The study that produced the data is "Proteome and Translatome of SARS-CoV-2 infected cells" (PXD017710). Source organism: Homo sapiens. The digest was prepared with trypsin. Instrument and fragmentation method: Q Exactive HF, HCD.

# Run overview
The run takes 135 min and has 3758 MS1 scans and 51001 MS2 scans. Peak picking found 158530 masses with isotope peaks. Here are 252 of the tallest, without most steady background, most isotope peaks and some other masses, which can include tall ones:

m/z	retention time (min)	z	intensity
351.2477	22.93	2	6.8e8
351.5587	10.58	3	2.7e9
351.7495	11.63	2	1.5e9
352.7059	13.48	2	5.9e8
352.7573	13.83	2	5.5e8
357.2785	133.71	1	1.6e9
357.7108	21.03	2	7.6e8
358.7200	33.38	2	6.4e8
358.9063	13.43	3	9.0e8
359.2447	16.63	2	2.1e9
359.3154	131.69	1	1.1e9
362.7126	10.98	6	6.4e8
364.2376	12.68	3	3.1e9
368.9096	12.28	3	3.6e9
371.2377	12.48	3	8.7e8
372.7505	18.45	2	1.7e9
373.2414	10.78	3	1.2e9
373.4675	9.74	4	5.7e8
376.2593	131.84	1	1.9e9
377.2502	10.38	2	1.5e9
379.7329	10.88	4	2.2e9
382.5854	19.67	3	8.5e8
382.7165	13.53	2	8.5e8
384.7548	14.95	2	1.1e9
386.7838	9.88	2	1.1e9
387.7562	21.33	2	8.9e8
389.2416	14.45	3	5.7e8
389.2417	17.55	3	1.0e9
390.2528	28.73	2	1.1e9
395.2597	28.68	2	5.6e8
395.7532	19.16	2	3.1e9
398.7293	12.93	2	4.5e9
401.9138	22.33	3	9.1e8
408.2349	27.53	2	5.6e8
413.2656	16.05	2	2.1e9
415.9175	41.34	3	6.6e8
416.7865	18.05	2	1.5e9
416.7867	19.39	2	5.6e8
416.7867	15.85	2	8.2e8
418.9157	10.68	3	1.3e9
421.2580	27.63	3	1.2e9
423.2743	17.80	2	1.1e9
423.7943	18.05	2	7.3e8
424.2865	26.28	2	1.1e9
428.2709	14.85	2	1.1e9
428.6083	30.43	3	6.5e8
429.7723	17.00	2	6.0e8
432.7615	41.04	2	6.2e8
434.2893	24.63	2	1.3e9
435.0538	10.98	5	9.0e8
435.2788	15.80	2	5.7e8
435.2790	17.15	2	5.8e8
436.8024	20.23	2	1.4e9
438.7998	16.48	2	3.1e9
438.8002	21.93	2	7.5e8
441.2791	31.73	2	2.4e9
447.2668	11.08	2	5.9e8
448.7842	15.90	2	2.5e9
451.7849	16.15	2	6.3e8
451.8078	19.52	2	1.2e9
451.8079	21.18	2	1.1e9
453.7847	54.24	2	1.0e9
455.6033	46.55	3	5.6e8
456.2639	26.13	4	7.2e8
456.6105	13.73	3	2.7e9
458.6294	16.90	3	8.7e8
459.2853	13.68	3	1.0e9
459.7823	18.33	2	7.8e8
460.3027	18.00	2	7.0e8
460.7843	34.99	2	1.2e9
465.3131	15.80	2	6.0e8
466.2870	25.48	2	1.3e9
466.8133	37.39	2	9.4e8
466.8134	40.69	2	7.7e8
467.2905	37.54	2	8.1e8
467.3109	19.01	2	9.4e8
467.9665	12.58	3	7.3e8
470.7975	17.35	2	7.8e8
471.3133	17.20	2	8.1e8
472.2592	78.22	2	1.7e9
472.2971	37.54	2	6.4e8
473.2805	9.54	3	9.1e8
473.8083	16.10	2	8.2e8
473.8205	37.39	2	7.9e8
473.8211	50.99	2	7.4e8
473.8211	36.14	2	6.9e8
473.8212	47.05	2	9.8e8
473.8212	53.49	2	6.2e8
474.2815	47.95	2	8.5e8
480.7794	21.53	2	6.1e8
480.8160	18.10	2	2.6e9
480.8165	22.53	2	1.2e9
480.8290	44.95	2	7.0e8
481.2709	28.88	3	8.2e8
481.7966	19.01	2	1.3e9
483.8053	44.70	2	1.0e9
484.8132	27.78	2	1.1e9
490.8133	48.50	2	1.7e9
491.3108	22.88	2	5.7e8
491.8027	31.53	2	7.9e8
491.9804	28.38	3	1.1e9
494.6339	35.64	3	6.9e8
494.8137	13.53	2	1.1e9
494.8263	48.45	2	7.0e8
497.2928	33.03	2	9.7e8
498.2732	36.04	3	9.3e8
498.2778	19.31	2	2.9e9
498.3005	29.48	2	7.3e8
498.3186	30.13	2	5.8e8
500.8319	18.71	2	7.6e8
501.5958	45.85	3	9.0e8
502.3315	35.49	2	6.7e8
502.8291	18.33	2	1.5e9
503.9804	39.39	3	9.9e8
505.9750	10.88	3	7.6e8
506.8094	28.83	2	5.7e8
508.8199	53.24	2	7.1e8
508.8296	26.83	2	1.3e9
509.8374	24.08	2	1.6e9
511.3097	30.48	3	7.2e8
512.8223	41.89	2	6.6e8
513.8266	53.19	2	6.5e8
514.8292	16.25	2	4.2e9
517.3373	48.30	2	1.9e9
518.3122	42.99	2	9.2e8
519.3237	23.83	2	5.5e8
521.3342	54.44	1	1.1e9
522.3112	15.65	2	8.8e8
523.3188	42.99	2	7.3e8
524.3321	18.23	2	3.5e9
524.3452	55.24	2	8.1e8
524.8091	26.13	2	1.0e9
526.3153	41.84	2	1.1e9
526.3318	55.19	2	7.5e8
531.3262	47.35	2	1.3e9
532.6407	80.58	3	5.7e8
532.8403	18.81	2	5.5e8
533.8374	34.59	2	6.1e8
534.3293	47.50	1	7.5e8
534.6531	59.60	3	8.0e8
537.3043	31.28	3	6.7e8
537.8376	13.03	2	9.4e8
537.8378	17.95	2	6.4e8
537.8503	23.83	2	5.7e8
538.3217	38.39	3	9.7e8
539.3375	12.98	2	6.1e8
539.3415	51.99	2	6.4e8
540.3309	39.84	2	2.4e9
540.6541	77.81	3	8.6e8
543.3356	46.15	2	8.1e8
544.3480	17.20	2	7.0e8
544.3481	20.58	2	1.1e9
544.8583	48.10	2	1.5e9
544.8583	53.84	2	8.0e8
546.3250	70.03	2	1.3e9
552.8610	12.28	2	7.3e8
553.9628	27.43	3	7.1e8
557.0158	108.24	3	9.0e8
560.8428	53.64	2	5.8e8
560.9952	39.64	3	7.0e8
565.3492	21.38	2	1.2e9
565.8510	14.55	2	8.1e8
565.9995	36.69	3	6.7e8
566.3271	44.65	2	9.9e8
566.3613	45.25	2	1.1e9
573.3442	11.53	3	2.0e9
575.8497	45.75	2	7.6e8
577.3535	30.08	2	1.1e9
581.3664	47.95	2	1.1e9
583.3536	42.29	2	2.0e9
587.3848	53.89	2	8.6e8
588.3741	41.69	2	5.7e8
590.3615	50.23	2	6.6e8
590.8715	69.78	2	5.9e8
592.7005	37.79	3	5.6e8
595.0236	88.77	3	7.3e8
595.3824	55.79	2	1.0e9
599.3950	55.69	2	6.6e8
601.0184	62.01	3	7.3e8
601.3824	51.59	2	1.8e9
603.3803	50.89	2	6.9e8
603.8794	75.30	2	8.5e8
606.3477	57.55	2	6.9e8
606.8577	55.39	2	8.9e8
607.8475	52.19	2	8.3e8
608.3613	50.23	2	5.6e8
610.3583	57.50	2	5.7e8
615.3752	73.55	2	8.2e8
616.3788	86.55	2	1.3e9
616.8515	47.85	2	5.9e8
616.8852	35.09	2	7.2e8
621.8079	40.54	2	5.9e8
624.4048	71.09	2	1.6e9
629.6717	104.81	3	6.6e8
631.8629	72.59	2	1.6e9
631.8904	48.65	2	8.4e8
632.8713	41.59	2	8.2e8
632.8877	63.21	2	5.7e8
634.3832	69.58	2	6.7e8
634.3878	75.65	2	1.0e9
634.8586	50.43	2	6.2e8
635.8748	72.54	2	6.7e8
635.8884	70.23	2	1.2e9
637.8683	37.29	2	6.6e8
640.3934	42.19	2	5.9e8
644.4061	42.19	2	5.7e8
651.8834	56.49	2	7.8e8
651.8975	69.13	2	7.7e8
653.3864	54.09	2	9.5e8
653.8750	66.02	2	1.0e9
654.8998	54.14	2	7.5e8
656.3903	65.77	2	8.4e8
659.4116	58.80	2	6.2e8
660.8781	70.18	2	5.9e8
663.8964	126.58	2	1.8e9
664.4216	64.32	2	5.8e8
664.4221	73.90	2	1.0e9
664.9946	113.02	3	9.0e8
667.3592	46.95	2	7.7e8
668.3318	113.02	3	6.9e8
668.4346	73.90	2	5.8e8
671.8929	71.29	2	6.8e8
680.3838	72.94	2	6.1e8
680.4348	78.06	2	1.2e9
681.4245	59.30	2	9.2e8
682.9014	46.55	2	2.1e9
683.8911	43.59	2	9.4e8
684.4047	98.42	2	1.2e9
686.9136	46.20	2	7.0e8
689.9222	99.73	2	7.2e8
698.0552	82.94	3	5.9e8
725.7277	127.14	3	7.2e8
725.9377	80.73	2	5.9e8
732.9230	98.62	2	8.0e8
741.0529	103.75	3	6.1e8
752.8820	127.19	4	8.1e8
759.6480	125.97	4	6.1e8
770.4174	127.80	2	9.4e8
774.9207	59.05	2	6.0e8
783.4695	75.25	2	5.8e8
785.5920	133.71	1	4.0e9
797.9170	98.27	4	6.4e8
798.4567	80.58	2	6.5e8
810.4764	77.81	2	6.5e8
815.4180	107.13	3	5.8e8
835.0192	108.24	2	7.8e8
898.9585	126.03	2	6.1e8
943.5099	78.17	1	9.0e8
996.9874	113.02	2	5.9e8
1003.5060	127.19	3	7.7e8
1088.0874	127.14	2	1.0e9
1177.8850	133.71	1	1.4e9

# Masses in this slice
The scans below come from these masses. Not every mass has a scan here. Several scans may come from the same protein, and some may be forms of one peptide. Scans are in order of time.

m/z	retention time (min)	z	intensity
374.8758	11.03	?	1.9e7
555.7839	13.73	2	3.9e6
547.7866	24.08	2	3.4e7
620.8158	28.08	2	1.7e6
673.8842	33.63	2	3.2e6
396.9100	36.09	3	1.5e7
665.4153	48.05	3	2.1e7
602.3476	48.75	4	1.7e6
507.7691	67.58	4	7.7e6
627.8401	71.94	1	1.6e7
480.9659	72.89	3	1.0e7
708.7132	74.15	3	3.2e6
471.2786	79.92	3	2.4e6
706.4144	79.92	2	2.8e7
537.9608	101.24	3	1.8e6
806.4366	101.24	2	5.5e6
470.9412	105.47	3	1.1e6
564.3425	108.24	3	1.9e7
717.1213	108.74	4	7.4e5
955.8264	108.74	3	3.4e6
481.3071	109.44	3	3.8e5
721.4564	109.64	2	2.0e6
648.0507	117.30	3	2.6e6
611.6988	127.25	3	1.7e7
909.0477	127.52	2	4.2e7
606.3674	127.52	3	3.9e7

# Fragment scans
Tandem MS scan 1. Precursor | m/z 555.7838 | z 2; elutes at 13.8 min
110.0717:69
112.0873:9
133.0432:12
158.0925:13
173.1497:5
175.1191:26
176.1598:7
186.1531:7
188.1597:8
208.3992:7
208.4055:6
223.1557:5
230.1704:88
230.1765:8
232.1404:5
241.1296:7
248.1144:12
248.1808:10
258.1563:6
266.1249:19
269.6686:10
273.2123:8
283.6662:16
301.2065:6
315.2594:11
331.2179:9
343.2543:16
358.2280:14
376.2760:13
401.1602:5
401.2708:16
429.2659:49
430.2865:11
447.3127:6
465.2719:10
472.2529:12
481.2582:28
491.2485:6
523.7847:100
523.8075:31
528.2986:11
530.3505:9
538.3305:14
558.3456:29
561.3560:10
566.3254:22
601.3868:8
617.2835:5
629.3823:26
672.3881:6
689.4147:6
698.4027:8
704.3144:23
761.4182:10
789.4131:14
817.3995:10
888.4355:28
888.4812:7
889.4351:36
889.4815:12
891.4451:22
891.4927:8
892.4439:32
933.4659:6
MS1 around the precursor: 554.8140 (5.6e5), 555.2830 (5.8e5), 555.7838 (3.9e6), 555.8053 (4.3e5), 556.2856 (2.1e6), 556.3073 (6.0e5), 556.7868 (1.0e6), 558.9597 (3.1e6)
Candidate: (tmt)-LSQAC(cam)M(ox)R
Estimated probability: 0.90
Other contenders: n/a
From: 3-hydroxyisobutyryl-CoA hydrolase, mitochondrial (HIBCH, Q6NVY1)
Peak labels:
y1+: 175.1191
b1+: 343.2543
b2+: 430.2865
b3+: 558.3456
b4+: 629.3823
b5+: 789.4131
y1-NH3+: 158.0925
y2-CH4SO+: 258.1563
y5-CH4SO+: 617.2835
y6-CH4SO+: 704.3144
a1+: 315.2594
a3+: 530.3505
a4+: 601.3868
a5+: 761.4182
parent-CH4SO++: 523.7847
imm R-NH3: 112.0873
imm C(cam): 133.0432
intact tag: 230.1704

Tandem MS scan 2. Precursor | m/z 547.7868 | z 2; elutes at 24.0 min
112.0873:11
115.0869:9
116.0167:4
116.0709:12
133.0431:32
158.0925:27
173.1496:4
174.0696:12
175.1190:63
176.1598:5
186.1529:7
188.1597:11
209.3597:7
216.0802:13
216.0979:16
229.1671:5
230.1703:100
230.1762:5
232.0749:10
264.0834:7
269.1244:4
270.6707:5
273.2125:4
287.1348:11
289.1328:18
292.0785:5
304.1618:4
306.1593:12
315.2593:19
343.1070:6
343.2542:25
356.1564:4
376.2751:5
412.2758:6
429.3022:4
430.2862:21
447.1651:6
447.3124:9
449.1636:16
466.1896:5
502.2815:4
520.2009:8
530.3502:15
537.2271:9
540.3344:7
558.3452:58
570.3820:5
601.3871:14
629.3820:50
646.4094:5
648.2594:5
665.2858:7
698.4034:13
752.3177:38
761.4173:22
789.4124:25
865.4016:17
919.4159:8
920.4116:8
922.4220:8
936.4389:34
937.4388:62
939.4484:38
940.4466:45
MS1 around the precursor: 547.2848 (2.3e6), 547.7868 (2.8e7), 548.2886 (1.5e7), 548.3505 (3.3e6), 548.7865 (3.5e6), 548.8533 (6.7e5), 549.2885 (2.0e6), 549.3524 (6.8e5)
Against scan 1, this peptide measures about 15.99 Da lighter. Recurring here: scan 1's b1+, b2+, b3+, b4+, b5+ and y1+.
Candidate: (tmt)-LSQAC(cam)MR
Estimated probability: 0.99
Other contenders: n/a
From: 3-hydroxyisobutyryl-CoA hydrolase, mitochondrial (HIBCH, Q6NVY1)
Peak labels:
y1+: 175.1190
y2+: 306.1593
y3+: 466.1896
y4+: 537.2271
y5+: 665.2858
y6+: 752.3177
b1+: 343.2542
b2+: 430.2862
b3+: 558.3452
b4+: 629.3820
b5+: 789.4124
y1-NH3+: 158.0925
y2-NH3+: 289.1328
y3-NH3+: 449.1636
y4-NH3+: 520.2009
y5-NH3+: 648.2594
b2-H2O+: 412.2758
b3-H2O+: 540.3344
a1+: 315.2593
a3+: 530.3502
a4+: 601.3871
a5+: 761.4173
int(SQ): 216.0979
int(AC(cam)): 232.0749
int(C(cam)M-CO): 264.0834
int(SQA-H2O): 269.1244
int(SQA): 287.1348
int(C(cam)M): 292.0785
int(SQAC(cam)): 447.1651
imm R-NH3: 112.0873
imm C(cam): 133.0431
intact tag: 230.1703

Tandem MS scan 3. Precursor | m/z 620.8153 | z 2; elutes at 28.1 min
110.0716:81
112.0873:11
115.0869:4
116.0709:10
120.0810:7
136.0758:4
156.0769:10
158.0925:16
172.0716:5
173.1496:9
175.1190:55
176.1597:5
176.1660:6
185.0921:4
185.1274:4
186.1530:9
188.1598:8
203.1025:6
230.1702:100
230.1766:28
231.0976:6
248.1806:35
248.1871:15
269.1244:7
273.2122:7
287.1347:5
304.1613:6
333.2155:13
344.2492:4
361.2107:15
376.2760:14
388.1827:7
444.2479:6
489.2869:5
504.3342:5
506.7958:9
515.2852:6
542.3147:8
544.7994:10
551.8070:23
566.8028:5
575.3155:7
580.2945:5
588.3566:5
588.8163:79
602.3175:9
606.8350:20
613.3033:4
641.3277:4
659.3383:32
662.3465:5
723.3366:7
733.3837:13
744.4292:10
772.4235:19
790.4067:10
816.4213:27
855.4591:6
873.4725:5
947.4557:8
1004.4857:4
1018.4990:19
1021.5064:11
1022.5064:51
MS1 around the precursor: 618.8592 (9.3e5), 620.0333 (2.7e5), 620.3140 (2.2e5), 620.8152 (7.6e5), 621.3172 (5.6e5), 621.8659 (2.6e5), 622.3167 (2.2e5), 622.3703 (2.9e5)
Candidate: (tmt)-MM(ox)ASGLTER
Estimated probability: 0.98
Other contenders: n/a
From: ATP-binding cassette sub-family F member 2 (ABCF2, Q9UG63)
Peak labels:
y1+: 175.1190
y2+: 304.1613
y5+: 575.3155
y6+: 662.3465
y7+: 733.3837
b1+: 361.2107
b5+: 723.3366
y1-NH3+: 158.0925
y2-NH3+: 287.1347
y3-NH3+: 388.1827
y8-CH4SO+: 816.4213
b2-CH4SO+: 444.2479
b3-CH4SO+: 515.2852
b4-CH4SO+: 602.3175
b5-CH4SO+: 659.3383
b6-CH4SO+: 772.4235
b7-CH4SO+: 873.4725
a1+: 333.2155
parent-CH4SO++: 588.8163
imm R-NH3: 112.0873
intact tag: 230.1702

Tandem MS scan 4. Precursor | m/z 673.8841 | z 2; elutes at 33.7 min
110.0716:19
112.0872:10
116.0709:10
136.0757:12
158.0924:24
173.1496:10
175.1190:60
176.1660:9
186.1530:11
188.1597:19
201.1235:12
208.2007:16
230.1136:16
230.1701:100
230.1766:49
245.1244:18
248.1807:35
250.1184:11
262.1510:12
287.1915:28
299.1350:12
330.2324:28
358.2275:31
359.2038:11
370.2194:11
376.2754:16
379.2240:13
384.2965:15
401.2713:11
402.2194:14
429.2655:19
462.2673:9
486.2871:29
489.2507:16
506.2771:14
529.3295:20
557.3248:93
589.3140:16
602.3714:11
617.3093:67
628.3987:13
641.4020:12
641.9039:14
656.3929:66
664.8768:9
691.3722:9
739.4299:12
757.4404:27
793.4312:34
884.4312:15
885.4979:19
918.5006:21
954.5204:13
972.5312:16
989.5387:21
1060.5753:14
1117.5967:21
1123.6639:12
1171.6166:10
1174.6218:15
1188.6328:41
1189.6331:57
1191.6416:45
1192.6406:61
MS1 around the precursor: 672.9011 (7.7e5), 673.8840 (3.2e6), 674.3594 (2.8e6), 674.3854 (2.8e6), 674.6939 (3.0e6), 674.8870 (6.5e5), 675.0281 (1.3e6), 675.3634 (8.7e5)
Candidate: (tmt)-GAAGAVTQSLSR
Estimated probability: 0.99
Other contenders: n/a
From: Transcription initiation factor TFIID subunit 4 (TAF4, O00268)
Peak labels:
y1+: 175.1190
y2+: 262.1510
y4+: 462.2673
y6+: 691.3722
y9+: 918.5006
y10+: 989.5387
y11+: 1060.5753
b1+: 287.1915
b2+: 358.2275
b3+: 429.2655
b4+: 486.2871
b5+: 557.3248
b6+: 656.3929
b7+: 757.4404
b8+: 885.4979
b9+: 972.5312
y1-NH3+: 158.0924
y2-NH3+: 245.1244
b7-H2O+: 739.4299
b9-H2O+: 954.5204
a2+: 330.2324
a3+: 401.2713
a5+: 529.3295
a6+: 628.3987
parent-H2O++: 664.8768
imm R-NH3: 112.0872
intact tag: 230.1701

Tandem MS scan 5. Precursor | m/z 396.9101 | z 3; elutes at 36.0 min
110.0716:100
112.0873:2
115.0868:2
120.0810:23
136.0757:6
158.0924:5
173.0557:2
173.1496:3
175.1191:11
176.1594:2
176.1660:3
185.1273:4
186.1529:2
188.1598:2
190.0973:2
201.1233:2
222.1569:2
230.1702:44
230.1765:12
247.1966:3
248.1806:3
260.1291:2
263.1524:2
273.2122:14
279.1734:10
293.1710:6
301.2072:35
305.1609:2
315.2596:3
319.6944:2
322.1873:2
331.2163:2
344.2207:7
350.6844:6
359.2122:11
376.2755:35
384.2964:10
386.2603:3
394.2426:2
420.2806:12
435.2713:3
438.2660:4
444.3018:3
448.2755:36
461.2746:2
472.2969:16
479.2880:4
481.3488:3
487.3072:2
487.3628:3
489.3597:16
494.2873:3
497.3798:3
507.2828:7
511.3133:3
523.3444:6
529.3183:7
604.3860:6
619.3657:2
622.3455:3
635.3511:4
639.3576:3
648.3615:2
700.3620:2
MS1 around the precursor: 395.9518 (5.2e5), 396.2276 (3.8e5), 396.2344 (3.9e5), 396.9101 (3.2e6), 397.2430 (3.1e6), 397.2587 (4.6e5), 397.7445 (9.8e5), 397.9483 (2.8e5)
Candidate: no confident match

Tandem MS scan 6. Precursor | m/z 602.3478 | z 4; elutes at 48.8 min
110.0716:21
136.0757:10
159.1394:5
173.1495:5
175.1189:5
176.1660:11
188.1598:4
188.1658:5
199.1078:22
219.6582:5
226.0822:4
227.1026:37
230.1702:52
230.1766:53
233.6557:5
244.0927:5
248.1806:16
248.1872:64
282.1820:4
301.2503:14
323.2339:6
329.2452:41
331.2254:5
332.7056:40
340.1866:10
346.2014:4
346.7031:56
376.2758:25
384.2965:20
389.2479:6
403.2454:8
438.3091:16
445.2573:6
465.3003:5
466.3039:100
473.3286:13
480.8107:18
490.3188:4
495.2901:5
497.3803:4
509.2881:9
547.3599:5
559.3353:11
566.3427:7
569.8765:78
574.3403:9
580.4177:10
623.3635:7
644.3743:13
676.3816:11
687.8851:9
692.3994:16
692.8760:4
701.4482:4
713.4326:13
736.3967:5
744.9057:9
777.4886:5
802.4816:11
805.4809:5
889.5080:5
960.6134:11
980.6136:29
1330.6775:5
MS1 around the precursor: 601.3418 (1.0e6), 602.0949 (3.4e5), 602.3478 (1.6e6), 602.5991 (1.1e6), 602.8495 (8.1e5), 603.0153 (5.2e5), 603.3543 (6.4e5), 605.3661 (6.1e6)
Candidate: no reliable match

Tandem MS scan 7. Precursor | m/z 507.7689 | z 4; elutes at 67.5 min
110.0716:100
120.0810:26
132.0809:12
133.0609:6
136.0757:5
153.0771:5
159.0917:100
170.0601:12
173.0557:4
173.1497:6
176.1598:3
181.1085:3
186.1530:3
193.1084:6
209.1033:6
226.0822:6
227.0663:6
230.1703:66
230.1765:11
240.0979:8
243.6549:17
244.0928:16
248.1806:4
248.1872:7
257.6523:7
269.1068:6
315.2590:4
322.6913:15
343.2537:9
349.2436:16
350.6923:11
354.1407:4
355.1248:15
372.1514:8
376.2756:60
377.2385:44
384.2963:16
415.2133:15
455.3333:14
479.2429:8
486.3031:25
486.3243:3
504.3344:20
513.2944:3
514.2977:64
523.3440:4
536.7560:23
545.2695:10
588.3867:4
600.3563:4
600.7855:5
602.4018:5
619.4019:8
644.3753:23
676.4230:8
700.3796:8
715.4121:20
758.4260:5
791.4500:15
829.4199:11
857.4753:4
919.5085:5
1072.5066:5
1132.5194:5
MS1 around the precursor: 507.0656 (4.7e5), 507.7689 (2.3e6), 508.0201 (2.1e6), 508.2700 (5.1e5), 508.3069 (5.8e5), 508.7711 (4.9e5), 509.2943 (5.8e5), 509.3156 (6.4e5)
Candidate: (tmt)-FHWEQDQIAHMK(tmt)
Estimated probability: 0.99
Other contenders: n/a
From: ATP-binding cassette sub-family F member 2 (ABCF2, Q9UG63)
Peak labels:
y1+: 376.2756
y3+: 644.3753
y3++: 322.6913
y4+: 715.4121
b1+: 377.2385
b2+: 514.2977
b2++: 257.6523
b3+: 700.3796
b3++: 350.6923
b4+: 829.4199
b4++: 415.2133
b5++: 479.2429
b6+: 1072.5066
b6++: 536.7560
b7++: 600.7855
a1+: 349.2436
a2+: 486.3031
int(AH-CO): 181.1085
int(AH): 209.1033
int(QD): 244.0928
int(HM): 269.1068
int(QDQ): 372.1514
imm H: 110.0716
imm F: 120.0810
imm W: 159.0917
intact tag: 230.1703

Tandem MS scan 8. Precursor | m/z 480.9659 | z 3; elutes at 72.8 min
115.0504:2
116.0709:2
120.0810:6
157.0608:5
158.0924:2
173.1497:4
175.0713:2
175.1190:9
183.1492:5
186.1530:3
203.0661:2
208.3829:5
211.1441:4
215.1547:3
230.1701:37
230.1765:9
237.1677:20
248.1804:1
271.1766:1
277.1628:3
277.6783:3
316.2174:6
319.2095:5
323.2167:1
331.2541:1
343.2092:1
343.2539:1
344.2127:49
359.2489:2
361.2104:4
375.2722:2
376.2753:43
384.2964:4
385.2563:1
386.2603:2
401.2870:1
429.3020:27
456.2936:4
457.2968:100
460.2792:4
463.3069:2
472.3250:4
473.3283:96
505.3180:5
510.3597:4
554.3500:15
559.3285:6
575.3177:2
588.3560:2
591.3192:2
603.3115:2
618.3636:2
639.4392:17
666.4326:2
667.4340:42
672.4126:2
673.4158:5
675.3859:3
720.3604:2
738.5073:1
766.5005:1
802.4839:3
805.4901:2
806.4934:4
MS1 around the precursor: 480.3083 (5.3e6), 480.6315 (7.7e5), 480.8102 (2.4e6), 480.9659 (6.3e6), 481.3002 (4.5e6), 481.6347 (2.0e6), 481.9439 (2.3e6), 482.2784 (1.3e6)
Candidate: (tmt)-LNPDVLSPK(tmt)
Estimated probability: 0.85
Other contenders: n/a
From: Cytochrome P450 11B2, mitochondrial (CYP11B2, P19099)
Peak labels:
y1+: 376.2753
y2+: 473.3283
y2++: 237.1677
b1+: 343.2539
b2+: 457.2968
b3+: 554.3500
y1-NH3+: 359.2489
a2+: 429.3020
intact tag: 230.1701

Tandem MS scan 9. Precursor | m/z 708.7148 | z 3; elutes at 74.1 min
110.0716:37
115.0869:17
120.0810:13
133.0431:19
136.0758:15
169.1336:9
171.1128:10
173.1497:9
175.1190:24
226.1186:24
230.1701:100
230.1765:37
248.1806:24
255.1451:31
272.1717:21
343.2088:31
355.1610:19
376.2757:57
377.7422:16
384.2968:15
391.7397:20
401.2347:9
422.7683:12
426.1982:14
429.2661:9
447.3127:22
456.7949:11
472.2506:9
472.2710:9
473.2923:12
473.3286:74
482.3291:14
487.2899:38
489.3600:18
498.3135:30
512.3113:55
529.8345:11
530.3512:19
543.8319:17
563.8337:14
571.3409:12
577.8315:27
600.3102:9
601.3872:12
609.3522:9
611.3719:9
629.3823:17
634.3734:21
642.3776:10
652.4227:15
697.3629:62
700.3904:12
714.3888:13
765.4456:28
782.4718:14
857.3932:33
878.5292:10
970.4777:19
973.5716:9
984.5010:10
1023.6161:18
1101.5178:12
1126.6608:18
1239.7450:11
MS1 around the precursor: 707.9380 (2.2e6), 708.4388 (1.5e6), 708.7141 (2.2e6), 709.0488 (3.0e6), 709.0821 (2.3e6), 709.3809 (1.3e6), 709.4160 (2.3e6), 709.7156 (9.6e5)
Candidate: (tmt)-IRPGELQMLC(cam)PQEAPR
Estimated probability: 0.99
Other contenders: n/a
From: Epidermal growth factor receptor kinase substrate 8-like protein 3 (EPS8L3, Q8TE67)
Peak labels:
y1+: 175.1190
y2+: 272.1717
y3+: 343.2088
y4+: 472.2506
y5+: 600.3102
y6+: 697.3629
y7+: 857.3932
y8+: 970.4777
y9+: 1101.5178
b5+: 782.4718
b5++: 391.7397
b7+: 1023.6161
b7++: 512.3113
b8++: 577.8315
b9++: 634.3734
b10++: 714.3888
y2-NH3+: 255.1451
b2-NH3+: 482.3291
b5-NH3+: 765.4456
b6-NH3+: 878.5292
int(PQE): 355.1610
int(PQEA): 426.1982
imm C(cam): 133.0431
intact tag: 230.1701

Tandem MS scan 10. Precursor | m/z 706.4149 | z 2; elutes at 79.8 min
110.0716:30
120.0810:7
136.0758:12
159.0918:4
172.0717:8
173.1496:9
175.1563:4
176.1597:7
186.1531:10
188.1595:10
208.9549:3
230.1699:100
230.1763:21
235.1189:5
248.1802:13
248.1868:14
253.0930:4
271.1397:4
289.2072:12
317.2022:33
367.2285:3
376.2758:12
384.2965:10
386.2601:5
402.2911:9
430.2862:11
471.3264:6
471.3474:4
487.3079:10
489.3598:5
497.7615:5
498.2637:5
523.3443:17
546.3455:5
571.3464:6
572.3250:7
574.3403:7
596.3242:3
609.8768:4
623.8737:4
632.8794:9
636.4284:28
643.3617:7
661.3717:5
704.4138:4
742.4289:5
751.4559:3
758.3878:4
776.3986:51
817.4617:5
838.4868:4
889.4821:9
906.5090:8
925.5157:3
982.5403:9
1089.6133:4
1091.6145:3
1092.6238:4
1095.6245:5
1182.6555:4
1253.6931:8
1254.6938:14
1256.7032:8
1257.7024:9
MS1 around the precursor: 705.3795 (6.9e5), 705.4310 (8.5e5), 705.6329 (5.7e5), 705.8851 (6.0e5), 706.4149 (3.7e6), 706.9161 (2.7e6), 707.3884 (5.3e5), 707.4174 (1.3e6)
Candidate: (tmt)-SLGSSDLK(tmt)F
Estimated probability: 0.99
Other contenders: n/a
From: 3-hydroxyisobutyryl-CoA hydrolase, mitochondrial (HIBCH, Q6NVY1)
Peak labels:
y2+: 523.3443
y3+: 636.4284
y4+: 751.4559
y5+: 838.4868
y6+: 925.5157
y7+: 982.5403
y8+: 1095.6245
b1+: 317.2022
b2+: 430.2862
b3+: 487.3079
b4+: 574.3403
b5+: 661.3717
b6+: 776.3986
b7+: 889.4821
b8++: 623.8737
y4-H2O++: 367.2285
b5-H2O+: 643.3617
b6-H2O+: 758.3878
a1+: 289.2072
a2+: 402.2911
a4+: 546.3455
imm F: 120.0810
intact tag: 230.1699

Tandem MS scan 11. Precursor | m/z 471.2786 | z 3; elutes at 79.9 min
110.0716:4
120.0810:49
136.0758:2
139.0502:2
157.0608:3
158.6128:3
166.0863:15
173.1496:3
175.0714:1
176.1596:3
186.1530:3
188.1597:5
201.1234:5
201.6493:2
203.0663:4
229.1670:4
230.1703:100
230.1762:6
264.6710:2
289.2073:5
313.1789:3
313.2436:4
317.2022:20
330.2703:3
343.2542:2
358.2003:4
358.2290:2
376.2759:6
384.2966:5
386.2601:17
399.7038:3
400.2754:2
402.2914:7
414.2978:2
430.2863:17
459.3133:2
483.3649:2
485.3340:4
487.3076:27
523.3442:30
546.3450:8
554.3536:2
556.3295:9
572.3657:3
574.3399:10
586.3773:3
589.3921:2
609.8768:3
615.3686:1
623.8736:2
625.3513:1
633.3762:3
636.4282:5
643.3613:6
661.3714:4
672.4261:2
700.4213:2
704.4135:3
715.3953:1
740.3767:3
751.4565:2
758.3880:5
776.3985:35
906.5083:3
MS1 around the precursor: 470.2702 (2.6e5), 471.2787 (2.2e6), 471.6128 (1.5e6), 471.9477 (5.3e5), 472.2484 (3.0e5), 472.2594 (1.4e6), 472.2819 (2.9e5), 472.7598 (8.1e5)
The same neutral mass as scan 10, at another charge and at about the same time. The peaks in common include scan 10's b3+, b4+, b5+, b6+, b8++, y2+, y3+ and y4+.
Candidate: (tmt)-SLGSSDLK(tmt)F
Estimated probability: 0.99
Other contenders: n/a
From: 3-hydroxyisobutyryl-CoA hydrolase, mitochondrial (HIBCH, Q6NVY1)
Peak labels:
y1+: 166.0863
y2+: 523.3442
y3+: 636.4282
y4+: 751.4565
b1+: 317.2022
b2+: 430.2863
b3+: 487.3076
b4+: 574.3399
b5+: 661.3714
b6+: 776.3985
b8++: 623.8736
b4-H2O+: 556.3295
b5-H2O+: 643.3613
b6-H2O+: 758.3880
a1+: 289.2073
a2+: 402.2914
a3+: 459.3133
a4+: 546.3450
a5+: 633.3762
int(SS-H2O): 157.0608
int(SS): 175.0714
int(SD): 203.0663
int(DLK(tmt)): 586.3773
imm F: 120.0810
intact tag: 230.1703

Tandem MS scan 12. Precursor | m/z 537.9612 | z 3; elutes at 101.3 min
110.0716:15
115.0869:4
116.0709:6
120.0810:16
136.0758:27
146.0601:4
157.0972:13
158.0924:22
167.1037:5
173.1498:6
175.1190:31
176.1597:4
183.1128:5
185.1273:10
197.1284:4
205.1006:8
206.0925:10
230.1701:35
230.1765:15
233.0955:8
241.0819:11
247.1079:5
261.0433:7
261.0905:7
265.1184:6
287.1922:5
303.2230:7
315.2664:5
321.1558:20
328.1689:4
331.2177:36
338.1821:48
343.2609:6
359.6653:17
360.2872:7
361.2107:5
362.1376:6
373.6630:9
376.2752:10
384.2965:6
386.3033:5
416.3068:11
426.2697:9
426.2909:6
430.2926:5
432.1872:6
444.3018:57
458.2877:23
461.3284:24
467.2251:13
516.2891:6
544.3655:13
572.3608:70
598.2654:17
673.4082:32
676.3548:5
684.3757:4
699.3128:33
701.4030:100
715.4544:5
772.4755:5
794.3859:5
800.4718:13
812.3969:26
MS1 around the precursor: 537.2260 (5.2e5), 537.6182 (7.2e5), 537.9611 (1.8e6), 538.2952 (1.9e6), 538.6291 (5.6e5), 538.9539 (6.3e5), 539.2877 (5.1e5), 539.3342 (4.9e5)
Candidate: (tmt)-TLQEVLTMEYR
Estimated probability: 0.99
Other contenders: n/a
From: 3-hydroxyisobutyryl-CoA hydrolase, mitochondrial (HIBCH, Q6NVY1)
Peak labels:
y1+: 175.1190
y2+: 338.1821
y3+: 467.2251
y4+: 598.2654
y5+: 699.3128
y6+: 812.3969
b1+: 331.2177
b2+: 444.3018
b3+: 572.3608
b4+: 701.4030
b5+: 800.4718
y1-NH3+: 158.0924
y2-NH3+: 321.1558
y6-H2O+: 794.3859
b2-H2O+: 426.2909
b4-NH3+: 684.3757
a1+: 303.2230
a2+: 416.3068
a3+: 544.3655
a4+: 673.4082
a5+: 772.4755
int(TM-CO): 205.1006
int(TM): 233.0955
int(ME): 261.0905
int(TME): 362.1376
imm Y: 136.0758
intact tag: 230.1701

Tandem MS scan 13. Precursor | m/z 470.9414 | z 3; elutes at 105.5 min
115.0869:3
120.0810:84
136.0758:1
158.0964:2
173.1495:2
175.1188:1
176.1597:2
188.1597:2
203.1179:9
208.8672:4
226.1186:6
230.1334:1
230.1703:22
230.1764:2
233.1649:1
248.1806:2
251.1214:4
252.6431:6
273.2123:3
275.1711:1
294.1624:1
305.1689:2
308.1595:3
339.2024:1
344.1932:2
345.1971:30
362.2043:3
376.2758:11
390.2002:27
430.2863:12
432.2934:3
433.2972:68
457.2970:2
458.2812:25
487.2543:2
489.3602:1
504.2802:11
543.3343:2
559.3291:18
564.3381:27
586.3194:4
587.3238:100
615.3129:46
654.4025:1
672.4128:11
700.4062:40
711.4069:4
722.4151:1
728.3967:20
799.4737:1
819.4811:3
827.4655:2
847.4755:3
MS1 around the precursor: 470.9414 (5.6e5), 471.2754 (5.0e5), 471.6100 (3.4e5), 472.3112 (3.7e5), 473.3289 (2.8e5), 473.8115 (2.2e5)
Candidate: (tmt)-DIELFMGK(tmt)
Estimated probability: 0.99
Other contenders: n/a
From: Epidermal growth factor receptor kinase substrate 8-like protein 3 (EPS8L3, Q8TE67)
Peak labels:
y1+: 376.2758
y2+: 433.2972
y3+: 564.3381
y4+: 711.4069
b1+: 345.1971
b2+: 458.2812
b3+: 587.3238
b4+: 700.4062
b5+: 847.4755
a2+: 430.2863
a3+: 559.3291
a4+: 672.4128
a5+: 819.4811
int(ELF): 390.2002
imm F: 120.0810
intact tag: 230.1703

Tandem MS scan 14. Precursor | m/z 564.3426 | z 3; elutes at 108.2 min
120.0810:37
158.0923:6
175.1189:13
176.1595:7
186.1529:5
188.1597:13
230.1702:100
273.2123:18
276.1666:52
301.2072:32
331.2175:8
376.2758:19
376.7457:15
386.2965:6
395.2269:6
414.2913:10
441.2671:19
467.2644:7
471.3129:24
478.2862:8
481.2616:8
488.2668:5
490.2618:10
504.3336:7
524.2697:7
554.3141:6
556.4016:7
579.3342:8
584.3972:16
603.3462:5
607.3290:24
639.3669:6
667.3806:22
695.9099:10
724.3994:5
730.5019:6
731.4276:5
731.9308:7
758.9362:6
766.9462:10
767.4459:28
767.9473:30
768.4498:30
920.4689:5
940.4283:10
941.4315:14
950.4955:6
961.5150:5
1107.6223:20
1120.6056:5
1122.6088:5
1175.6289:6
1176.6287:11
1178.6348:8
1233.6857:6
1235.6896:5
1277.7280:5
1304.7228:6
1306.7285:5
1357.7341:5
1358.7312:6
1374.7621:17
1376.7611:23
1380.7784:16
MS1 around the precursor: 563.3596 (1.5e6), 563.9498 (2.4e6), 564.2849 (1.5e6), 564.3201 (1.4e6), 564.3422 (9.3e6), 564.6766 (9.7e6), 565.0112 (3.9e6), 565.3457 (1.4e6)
Candidate: no peptide assigned

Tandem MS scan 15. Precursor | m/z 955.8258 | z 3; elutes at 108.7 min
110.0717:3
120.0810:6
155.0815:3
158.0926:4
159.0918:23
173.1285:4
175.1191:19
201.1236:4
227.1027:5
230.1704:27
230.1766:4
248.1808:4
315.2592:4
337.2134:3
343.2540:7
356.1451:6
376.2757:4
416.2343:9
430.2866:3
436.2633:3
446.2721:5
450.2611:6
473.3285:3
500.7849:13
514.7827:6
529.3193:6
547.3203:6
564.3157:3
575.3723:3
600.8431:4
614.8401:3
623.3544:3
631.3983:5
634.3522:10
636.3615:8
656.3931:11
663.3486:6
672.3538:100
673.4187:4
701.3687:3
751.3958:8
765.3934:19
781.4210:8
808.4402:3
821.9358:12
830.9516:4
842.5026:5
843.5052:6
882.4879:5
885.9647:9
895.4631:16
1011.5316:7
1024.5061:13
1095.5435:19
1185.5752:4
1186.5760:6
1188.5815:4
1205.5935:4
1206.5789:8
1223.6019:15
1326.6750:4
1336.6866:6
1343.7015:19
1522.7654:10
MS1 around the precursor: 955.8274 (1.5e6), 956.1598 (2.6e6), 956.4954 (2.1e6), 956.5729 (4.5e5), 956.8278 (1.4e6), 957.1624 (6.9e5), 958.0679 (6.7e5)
Candidate: (tmt)-LSSRPEEVTDWLQAENFSTATVR
Estimated probability: 0.99
Other contenders: n/a
From: Epidermal growth factor receptor kinase substrate 8-like protein 3 (EPS8L3, Q8TE67)
Peak labels:
y1+: 175.1191
y4+: 446.2721
y5+: 547.3203
y6+: 634.3522
y7+: 781.4210
y8+: 895.4631
y9+: 1024.5061
y10+: 1095.5435
y11+: 1223.6019
y12+: 1336.6866
y13+: 1522.7654
b1+: 343.2540
b2+: 430.2866
b4+: 673.4187
b4++: 337.2134
b6++: 450.2611
b7++: 514.7827
b8++: 564.3157
b9++: 614.8401
b10+: 1343.7015
b10++: 672.3538
b11++: 765.3934
b12++: 821.9358
b13++: 885.9647
y1-NH3+: 158.0926
y11-H2O+: 1205.5935
y11-NH3+: 1206.5789
b4-NH3+: 656.3931
b6-NH3+: 882.4879
b7-NH3+: 1011.5316
b10-NH3+: 1326.6750
b10-H2O++: 663.3486
a1+: 315.2592
int(VT-CO): 173.1285
int(VT): 201.1236
int(PE): 227.1027
int(PEE): 356.1451
imm F: 120.0810
imm W: 159.0918
intact tag: 230.1704

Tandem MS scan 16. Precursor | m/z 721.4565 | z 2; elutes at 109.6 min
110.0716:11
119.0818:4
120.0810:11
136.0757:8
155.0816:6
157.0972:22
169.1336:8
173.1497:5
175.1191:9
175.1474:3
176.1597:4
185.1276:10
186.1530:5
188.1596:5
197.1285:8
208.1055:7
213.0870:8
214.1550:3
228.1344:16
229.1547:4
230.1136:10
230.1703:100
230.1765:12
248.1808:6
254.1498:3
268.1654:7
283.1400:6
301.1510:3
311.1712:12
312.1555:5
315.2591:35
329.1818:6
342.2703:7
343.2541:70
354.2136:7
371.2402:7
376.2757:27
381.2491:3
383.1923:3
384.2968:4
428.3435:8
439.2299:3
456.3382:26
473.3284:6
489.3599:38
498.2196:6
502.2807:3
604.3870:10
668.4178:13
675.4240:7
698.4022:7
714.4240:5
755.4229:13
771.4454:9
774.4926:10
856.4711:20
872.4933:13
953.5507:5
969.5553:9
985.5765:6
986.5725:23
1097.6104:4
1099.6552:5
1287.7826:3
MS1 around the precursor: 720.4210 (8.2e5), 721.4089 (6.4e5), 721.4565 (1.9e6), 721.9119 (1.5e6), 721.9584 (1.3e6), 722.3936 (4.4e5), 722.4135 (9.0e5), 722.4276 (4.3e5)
Candidate: (tmt)-IIPDVADLK(tmt)
Estimated probability: 0.99
Other contenders: n/a
From: Protein EFR3 homolog A (EFR3A, Q14156)
Peak labels:
y1+: 376.2757
y2+: 489.3599
y3+: 604.3870
y4+: 675.4240
y5+: 774.4926
y7+: 986.5725
y8+: 1099.6552
b1+: 343.2541
b2+: 456.3382
b4+: 668.4178
b7+: 953.5507
y6-NH3+: 872.4933
a1+: 315.2591
a2+: 428.3435
int(PD): 213.0870
int(PDV): 312.1555
int(PDVA): 383.1923
int(PDVAD): 498.2196
intact tag: 230.1703

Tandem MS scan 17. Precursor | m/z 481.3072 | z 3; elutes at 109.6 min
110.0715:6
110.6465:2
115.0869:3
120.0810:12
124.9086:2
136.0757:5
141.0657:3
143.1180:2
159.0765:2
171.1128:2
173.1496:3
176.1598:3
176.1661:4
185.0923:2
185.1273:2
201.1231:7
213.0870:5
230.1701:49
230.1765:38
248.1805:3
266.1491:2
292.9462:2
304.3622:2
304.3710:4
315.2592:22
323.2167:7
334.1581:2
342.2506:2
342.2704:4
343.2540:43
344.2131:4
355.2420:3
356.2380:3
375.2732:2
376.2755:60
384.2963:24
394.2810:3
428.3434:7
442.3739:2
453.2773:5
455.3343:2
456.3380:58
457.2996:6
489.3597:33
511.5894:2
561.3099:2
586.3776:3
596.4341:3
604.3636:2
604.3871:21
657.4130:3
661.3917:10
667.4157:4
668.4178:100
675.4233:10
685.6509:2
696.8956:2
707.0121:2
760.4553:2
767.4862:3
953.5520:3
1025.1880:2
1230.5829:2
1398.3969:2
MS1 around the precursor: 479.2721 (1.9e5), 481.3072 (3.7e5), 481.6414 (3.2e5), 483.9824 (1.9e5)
The same neutral mass as scan 16, at another charge and at about the same time. The peaks in common include that scan's b1+, b2+, b4+, b7+, y1+, y2+, y3+ and y4+.
Candidate: (tmt)-IIPDVADLK(tmt)
Estimated probability: 0.99
Other contenders: n/a
From: Protein EFR3 homolog A (EFR3A, Q14156)
Peak labels:
y1+: 376.2755
y2+: 489.3597
y3+: 604.3871
y4+: 675.4233
b1+: 343.2540
b2+: 456.3380
b4+: 668.4178
b5+: 767.4862
b7+: 953.5520
y3-H2O+: 586.3776
y4-H2O+: 657.4130
a1+: 315.2592
a2+: 428.3434
int(VA-CO): 143.1180
int(VA): 171.1128
int(PD-CO): 185.0923
int(PD): 213.0870
intact tag: 230.1701

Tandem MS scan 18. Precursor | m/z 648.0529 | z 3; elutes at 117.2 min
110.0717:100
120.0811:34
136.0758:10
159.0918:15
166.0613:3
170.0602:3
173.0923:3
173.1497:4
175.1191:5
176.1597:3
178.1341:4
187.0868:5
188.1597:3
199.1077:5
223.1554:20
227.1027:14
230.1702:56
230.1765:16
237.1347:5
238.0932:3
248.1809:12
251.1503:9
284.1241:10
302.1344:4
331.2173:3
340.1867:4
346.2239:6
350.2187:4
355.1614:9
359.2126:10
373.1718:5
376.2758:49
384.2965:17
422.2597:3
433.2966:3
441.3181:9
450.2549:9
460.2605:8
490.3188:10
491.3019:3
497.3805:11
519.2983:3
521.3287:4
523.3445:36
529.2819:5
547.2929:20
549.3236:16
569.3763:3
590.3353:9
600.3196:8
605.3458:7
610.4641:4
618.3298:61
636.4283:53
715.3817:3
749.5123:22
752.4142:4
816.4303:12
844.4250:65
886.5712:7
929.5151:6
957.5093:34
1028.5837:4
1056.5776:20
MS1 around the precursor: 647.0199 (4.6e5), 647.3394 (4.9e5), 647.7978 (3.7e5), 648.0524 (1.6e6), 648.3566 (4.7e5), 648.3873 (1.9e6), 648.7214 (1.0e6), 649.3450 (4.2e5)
Candidate: (tmt)-ETSAPELVHILFK(tmt)
Estimated probability: 0.99
Other contenders: n/a
From: Epidermal growth factor receptor kinase substrate 8-like protein 3 (EPS8L3, Q8TE67)
Peak labels:
y1+: 376.2758
y2+: 523.3445
y3+: 636.4283
y4+: 749.5123
y5+: 886.5712
b1+: 359.2126
b2+: 460.2605
b3+: 547.2929
b4+: 618.3298
b5+: 715.3817
b6+: 844.4250
b7+: 957.5093
b8+: 1056.5776
b3-H2O+: 529.2819
b4-H2O+: 600.3196
a1+: 331.2173
a3+: 519.2983
a4+: 590.3353
a6+: 816.4303
a7+: 929.5151
a8+: 1028.5837
int(PE-CO): 199.1077
int(HI-CO): 223.1554
int(PE): 227.1027
int(VH): 237.1347
int(HI): 251.1503
int(PEL): 340.1867
int(LVH): 350.2187
imm H: 110.0717
imm F: 120.0811
intact tag: 230.1702

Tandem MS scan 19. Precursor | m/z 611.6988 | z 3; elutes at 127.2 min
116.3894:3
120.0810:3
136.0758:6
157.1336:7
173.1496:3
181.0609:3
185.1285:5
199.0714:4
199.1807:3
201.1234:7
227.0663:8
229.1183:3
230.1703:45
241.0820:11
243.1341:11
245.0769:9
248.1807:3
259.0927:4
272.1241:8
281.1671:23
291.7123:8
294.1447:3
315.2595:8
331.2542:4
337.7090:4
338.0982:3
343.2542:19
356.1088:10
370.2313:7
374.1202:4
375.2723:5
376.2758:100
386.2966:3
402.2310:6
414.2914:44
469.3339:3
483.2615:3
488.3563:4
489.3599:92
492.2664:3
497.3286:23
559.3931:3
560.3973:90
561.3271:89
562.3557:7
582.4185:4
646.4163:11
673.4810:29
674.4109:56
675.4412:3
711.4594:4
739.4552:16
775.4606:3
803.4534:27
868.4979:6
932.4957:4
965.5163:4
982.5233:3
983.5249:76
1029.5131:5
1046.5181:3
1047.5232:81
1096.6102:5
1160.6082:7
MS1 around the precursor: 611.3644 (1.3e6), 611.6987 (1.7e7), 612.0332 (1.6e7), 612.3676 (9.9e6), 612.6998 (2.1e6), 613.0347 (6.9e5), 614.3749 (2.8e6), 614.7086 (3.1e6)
Candidate: (tmt)-LAM(ox)LEEDLLALK(tmt)
Estimated probability: 0.99
Other contenders: n/a
From: 3-hydroxyisobutyryl-CoA hydrolase, mitochondrial (HIBCH, Q6NVY1)
Peak labels:
y1+: 376.2758
y2+: 489.3599
y3+: 560.3973
y4+: 673.4810
b1+: 343.2542
b2+: 414.2914
b3+: 561.3271
b4+: 674.4109
b5+: 803.4534
b6+: 932.4957
b7+: 1047.5232
b8+: 1160.6082
b3-CH4SO+: 497.3286
b5-CH4SO+: 739.4552
b6-CH4SO+: 868.4979
b7-CH4SO+: 983.5249
b7-H2O+: 1029.5131
b8-CH4SO+: 1096.6102
a1+: 315.2595
a2+: 386.2966
a4+: 646.4163
a5+: 775.4606
int(LA-CO): 157.1336
int(LA): 185.1285
int(DL-CO): 201.1234
int(ED-H2O): 227.0663
int(DL): 229.1183
int(EE-H2O): 241.0820
int(LE): 243.1341
int(ED): 245.0769
int(EE): 259.0927
int(EED-H2O): 356.1088
int(EED): 374.1202
intact tag: 230.1703

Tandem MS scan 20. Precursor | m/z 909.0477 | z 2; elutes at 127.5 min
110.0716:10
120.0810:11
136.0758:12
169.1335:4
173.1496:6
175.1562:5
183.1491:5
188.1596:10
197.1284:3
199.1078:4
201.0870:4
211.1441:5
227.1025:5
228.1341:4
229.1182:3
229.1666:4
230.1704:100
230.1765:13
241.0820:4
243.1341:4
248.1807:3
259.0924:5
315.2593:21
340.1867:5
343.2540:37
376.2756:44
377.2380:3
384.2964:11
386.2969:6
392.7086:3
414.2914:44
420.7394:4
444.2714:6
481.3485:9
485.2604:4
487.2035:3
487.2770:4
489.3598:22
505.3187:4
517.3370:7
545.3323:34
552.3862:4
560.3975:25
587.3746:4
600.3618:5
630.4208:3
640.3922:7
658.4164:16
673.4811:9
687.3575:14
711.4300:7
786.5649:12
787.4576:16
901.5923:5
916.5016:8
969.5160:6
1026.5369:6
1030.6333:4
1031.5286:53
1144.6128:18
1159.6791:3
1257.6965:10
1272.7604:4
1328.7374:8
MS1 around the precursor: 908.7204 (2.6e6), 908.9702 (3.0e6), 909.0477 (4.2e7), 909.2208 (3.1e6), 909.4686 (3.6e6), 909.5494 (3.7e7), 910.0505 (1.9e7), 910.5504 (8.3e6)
Relative to scan 19, this peptide measures about 15.99 Da lighter. Recurring here: that scan's b1+, b2+, y1+, y2+, y3+ and y4+. Shifted by that mass: scan 19's b3+ to 545.3323, b4+ to 658.4164, b5+ to 787.4576, b6+ to 916.5016, b7+ to 1031.5286.
Candidate: (tmt)-LAMLEEDLLALK(tmt)
Estimated probability: 0.99
Other contenders: n/a
From: 3-hydroxyisobutyryl-CoA hydrolase, mitochondrial (HIBCH, Q6NVY1)
Peak labels:
y1+: 376.2756
y2+: 489.3598
y3+: 560.3975
y4+: 673.4811
y5+: 786.5649
y6+: 901.5923
y7+: 1030.6333
y8+: 1159.6791
y9+: 1272.7604
b1+: 343.2540
b2+: 414.2914
b3+: 545.3323
b4+: 658.4164
b5+: 787.4576
b6+: 916.5016
b7+: 1031.5286
b8+: 1144.6128
b9+: 1257.6965
b10+: 1328.7374
a1+: 315.2593
a2+: 386.2969
a3+: 517.3370
a4+: 630.4208
int(DL): 229.1182
int(EE-H2O): 241.0820
int(LE): 243.1341
int(EE): 259.0924
int(LEED): 487.2035
intact tag: 230.1704

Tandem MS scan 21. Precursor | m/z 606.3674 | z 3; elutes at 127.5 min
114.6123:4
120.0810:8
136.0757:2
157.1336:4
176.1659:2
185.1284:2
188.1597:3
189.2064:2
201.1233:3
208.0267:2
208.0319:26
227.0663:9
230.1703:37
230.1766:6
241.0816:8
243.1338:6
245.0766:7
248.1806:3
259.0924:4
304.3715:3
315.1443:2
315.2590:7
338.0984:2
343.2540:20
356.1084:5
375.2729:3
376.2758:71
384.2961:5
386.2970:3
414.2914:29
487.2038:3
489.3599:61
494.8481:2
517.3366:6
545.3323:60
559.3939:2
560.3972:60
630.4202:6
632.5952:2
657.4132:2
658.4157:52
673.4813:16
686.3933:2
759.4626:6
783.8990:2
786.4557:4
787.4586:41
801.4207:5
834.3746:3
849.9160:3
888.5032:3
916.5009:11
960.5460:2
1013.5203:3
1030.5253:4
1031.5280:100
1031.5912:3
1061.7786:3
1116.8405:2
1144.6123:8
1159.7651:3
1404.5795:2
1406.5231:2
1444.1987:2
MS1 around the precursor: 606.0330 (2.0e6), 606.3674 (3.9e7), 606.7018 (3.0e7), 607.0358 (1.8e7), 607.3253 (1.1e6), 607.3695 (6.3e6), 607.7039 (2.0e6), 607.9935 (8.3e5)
The same neutral mass as scan 20, at another charge and at about the same time. Recurring here: that scan's b5+, b6+, b7+, b8+, y1+, y2+, y3+ and y4+.
Candidate: (tmt)-LAMLEEDLLALK(tmt)
Estimated probability: 0.99
Other contenders: n/a
From: 3-hydroxyisobutyryl-CoA hydrolase, mitochondrial (HIBCH, Q6NVY1)
Peak labels:
y1+: 376.2758
y2+: 489.3599
y3+: 560.3972
y4+: 673.4813
b1+: 343.2540
b2+: 414.2914
b3+: 545.3323
b4+: 658.4157
b5+: 787.4586
b6+: 916.5009
b7+: 1031.5280
b8+: 1144.6123
b7-H2O+: 1013.5203
a1+: 315.2590
a2+: 386.2970
a3+: 517.3366
a4+: 630.4202
a5+: 759.4626
a6+: 888.5032
int(LA-CO): 157.1336
int(LA): 185.1284
int(ED-H2O): 227.0663
int(EE-H2O): 241.0816
int(LE): 243.1338
int(ED): 245.0766
int(EE): 259.0924
int(LEED): 487.2038
intact tag: 230.1703

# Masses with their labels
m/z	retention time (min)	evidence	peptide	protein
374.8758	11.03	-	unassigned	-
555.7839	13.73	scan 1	(tmt)-LSQAC(cam)M(ox)R	HIBCH
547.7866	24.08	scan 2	(tmt)-LSQAC(cam)MR	HIBCH
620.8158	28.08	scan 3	(tmt)-MM(ox)ASGLTER	ABCF2
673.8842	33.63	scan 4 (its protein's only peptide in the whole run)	(tmt)-GAAGAVTQSLSR	TAF4 (rests on one peptide)
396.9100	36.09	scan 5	unassigned	-
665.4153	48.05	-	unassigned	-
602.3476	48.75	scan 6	unassigned	-
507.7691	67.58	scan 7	(tmt)-FHWEQDQIAHMK(tmt)	ABCF2
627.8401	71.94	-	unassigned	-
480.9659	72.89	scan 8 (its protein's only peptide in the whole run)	(tmt)-LNPDVLSPK(tmt)	CYP11B2 (rests on one peptide)
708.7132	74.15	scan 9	(tmt)-IRPGELQMLC(cam)PQEAPR	EPS8L3
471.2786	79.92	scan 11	(tmt)-SLGSSDLK(tmt)F	HIBCH
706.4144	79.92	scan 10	(tmt)-SLGSSDLK(tmt)F	HIBCH
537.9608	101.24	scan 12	(tmt)-TLQEVLTMEYR	HIBCH
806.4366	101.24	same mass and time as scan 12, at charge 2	(tmt)-TLQEVLTMEYR	HIBCH
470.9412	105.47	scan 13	(tmt)-DIELFMGK(tmt)	EPS8L3
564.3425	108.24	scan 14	unassigned	-
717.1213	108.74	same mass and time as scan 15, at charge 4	(tmt)-LSSRPEEVTDWLQAENFSTATVR	EPS8L3
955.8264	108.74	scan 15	(tmt)-LSSRPEEVTDWLQAENFSTATVR	EPS8L3
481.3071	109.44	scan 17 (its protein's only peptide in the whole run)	(tmt)-IIPDVADLK(tmt)	EFR3A (rests on one peptide)
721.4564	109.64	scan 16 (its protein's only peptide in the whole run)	(tmt)-IIPDVADLK(tmt)	EFR3A (rests on one peptide)
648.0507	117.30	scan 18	(tmt)-ETSAPELVHILFK(tmt)	EPS8L3
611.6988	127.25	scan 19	(tmt)-LAM(ox)LEEDLLALK(tmt)	HIBCH
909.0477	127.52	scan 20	(tmt)-LAMLEEDLLALK(tmt)	HIBCH
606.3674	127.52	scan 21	(tmt)-LAMLEEDLLALK(tmt)	HIBCH

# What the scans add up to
- Scans 1, 2, 10, 11, 12, 19, 20 and 21: 4 peptides of 3-hydroxyisobutyryl-CoA hydrolase, mitochondrial (HIBCH, Q6NVY1). These scans cover residues 222-233, 321-338 and 378-386 of its 386 residues.
- Scans 3 and 7: 2 peptides of ATP-binding cassette sub-family F member 2 (ABCF2, Q9UG63). These scans cover residues 328-339 and 366-374 of its 623 residues.
- Scans 9, 13, 15 and 18: 4 peptides of Epidermal growth factor receptor kinase substrate 8-like protein 3 (EPS8L3, Q8TE67). These scans cover residues 248-255, 307-319, 527-549 and 562-577 of its 593 residues.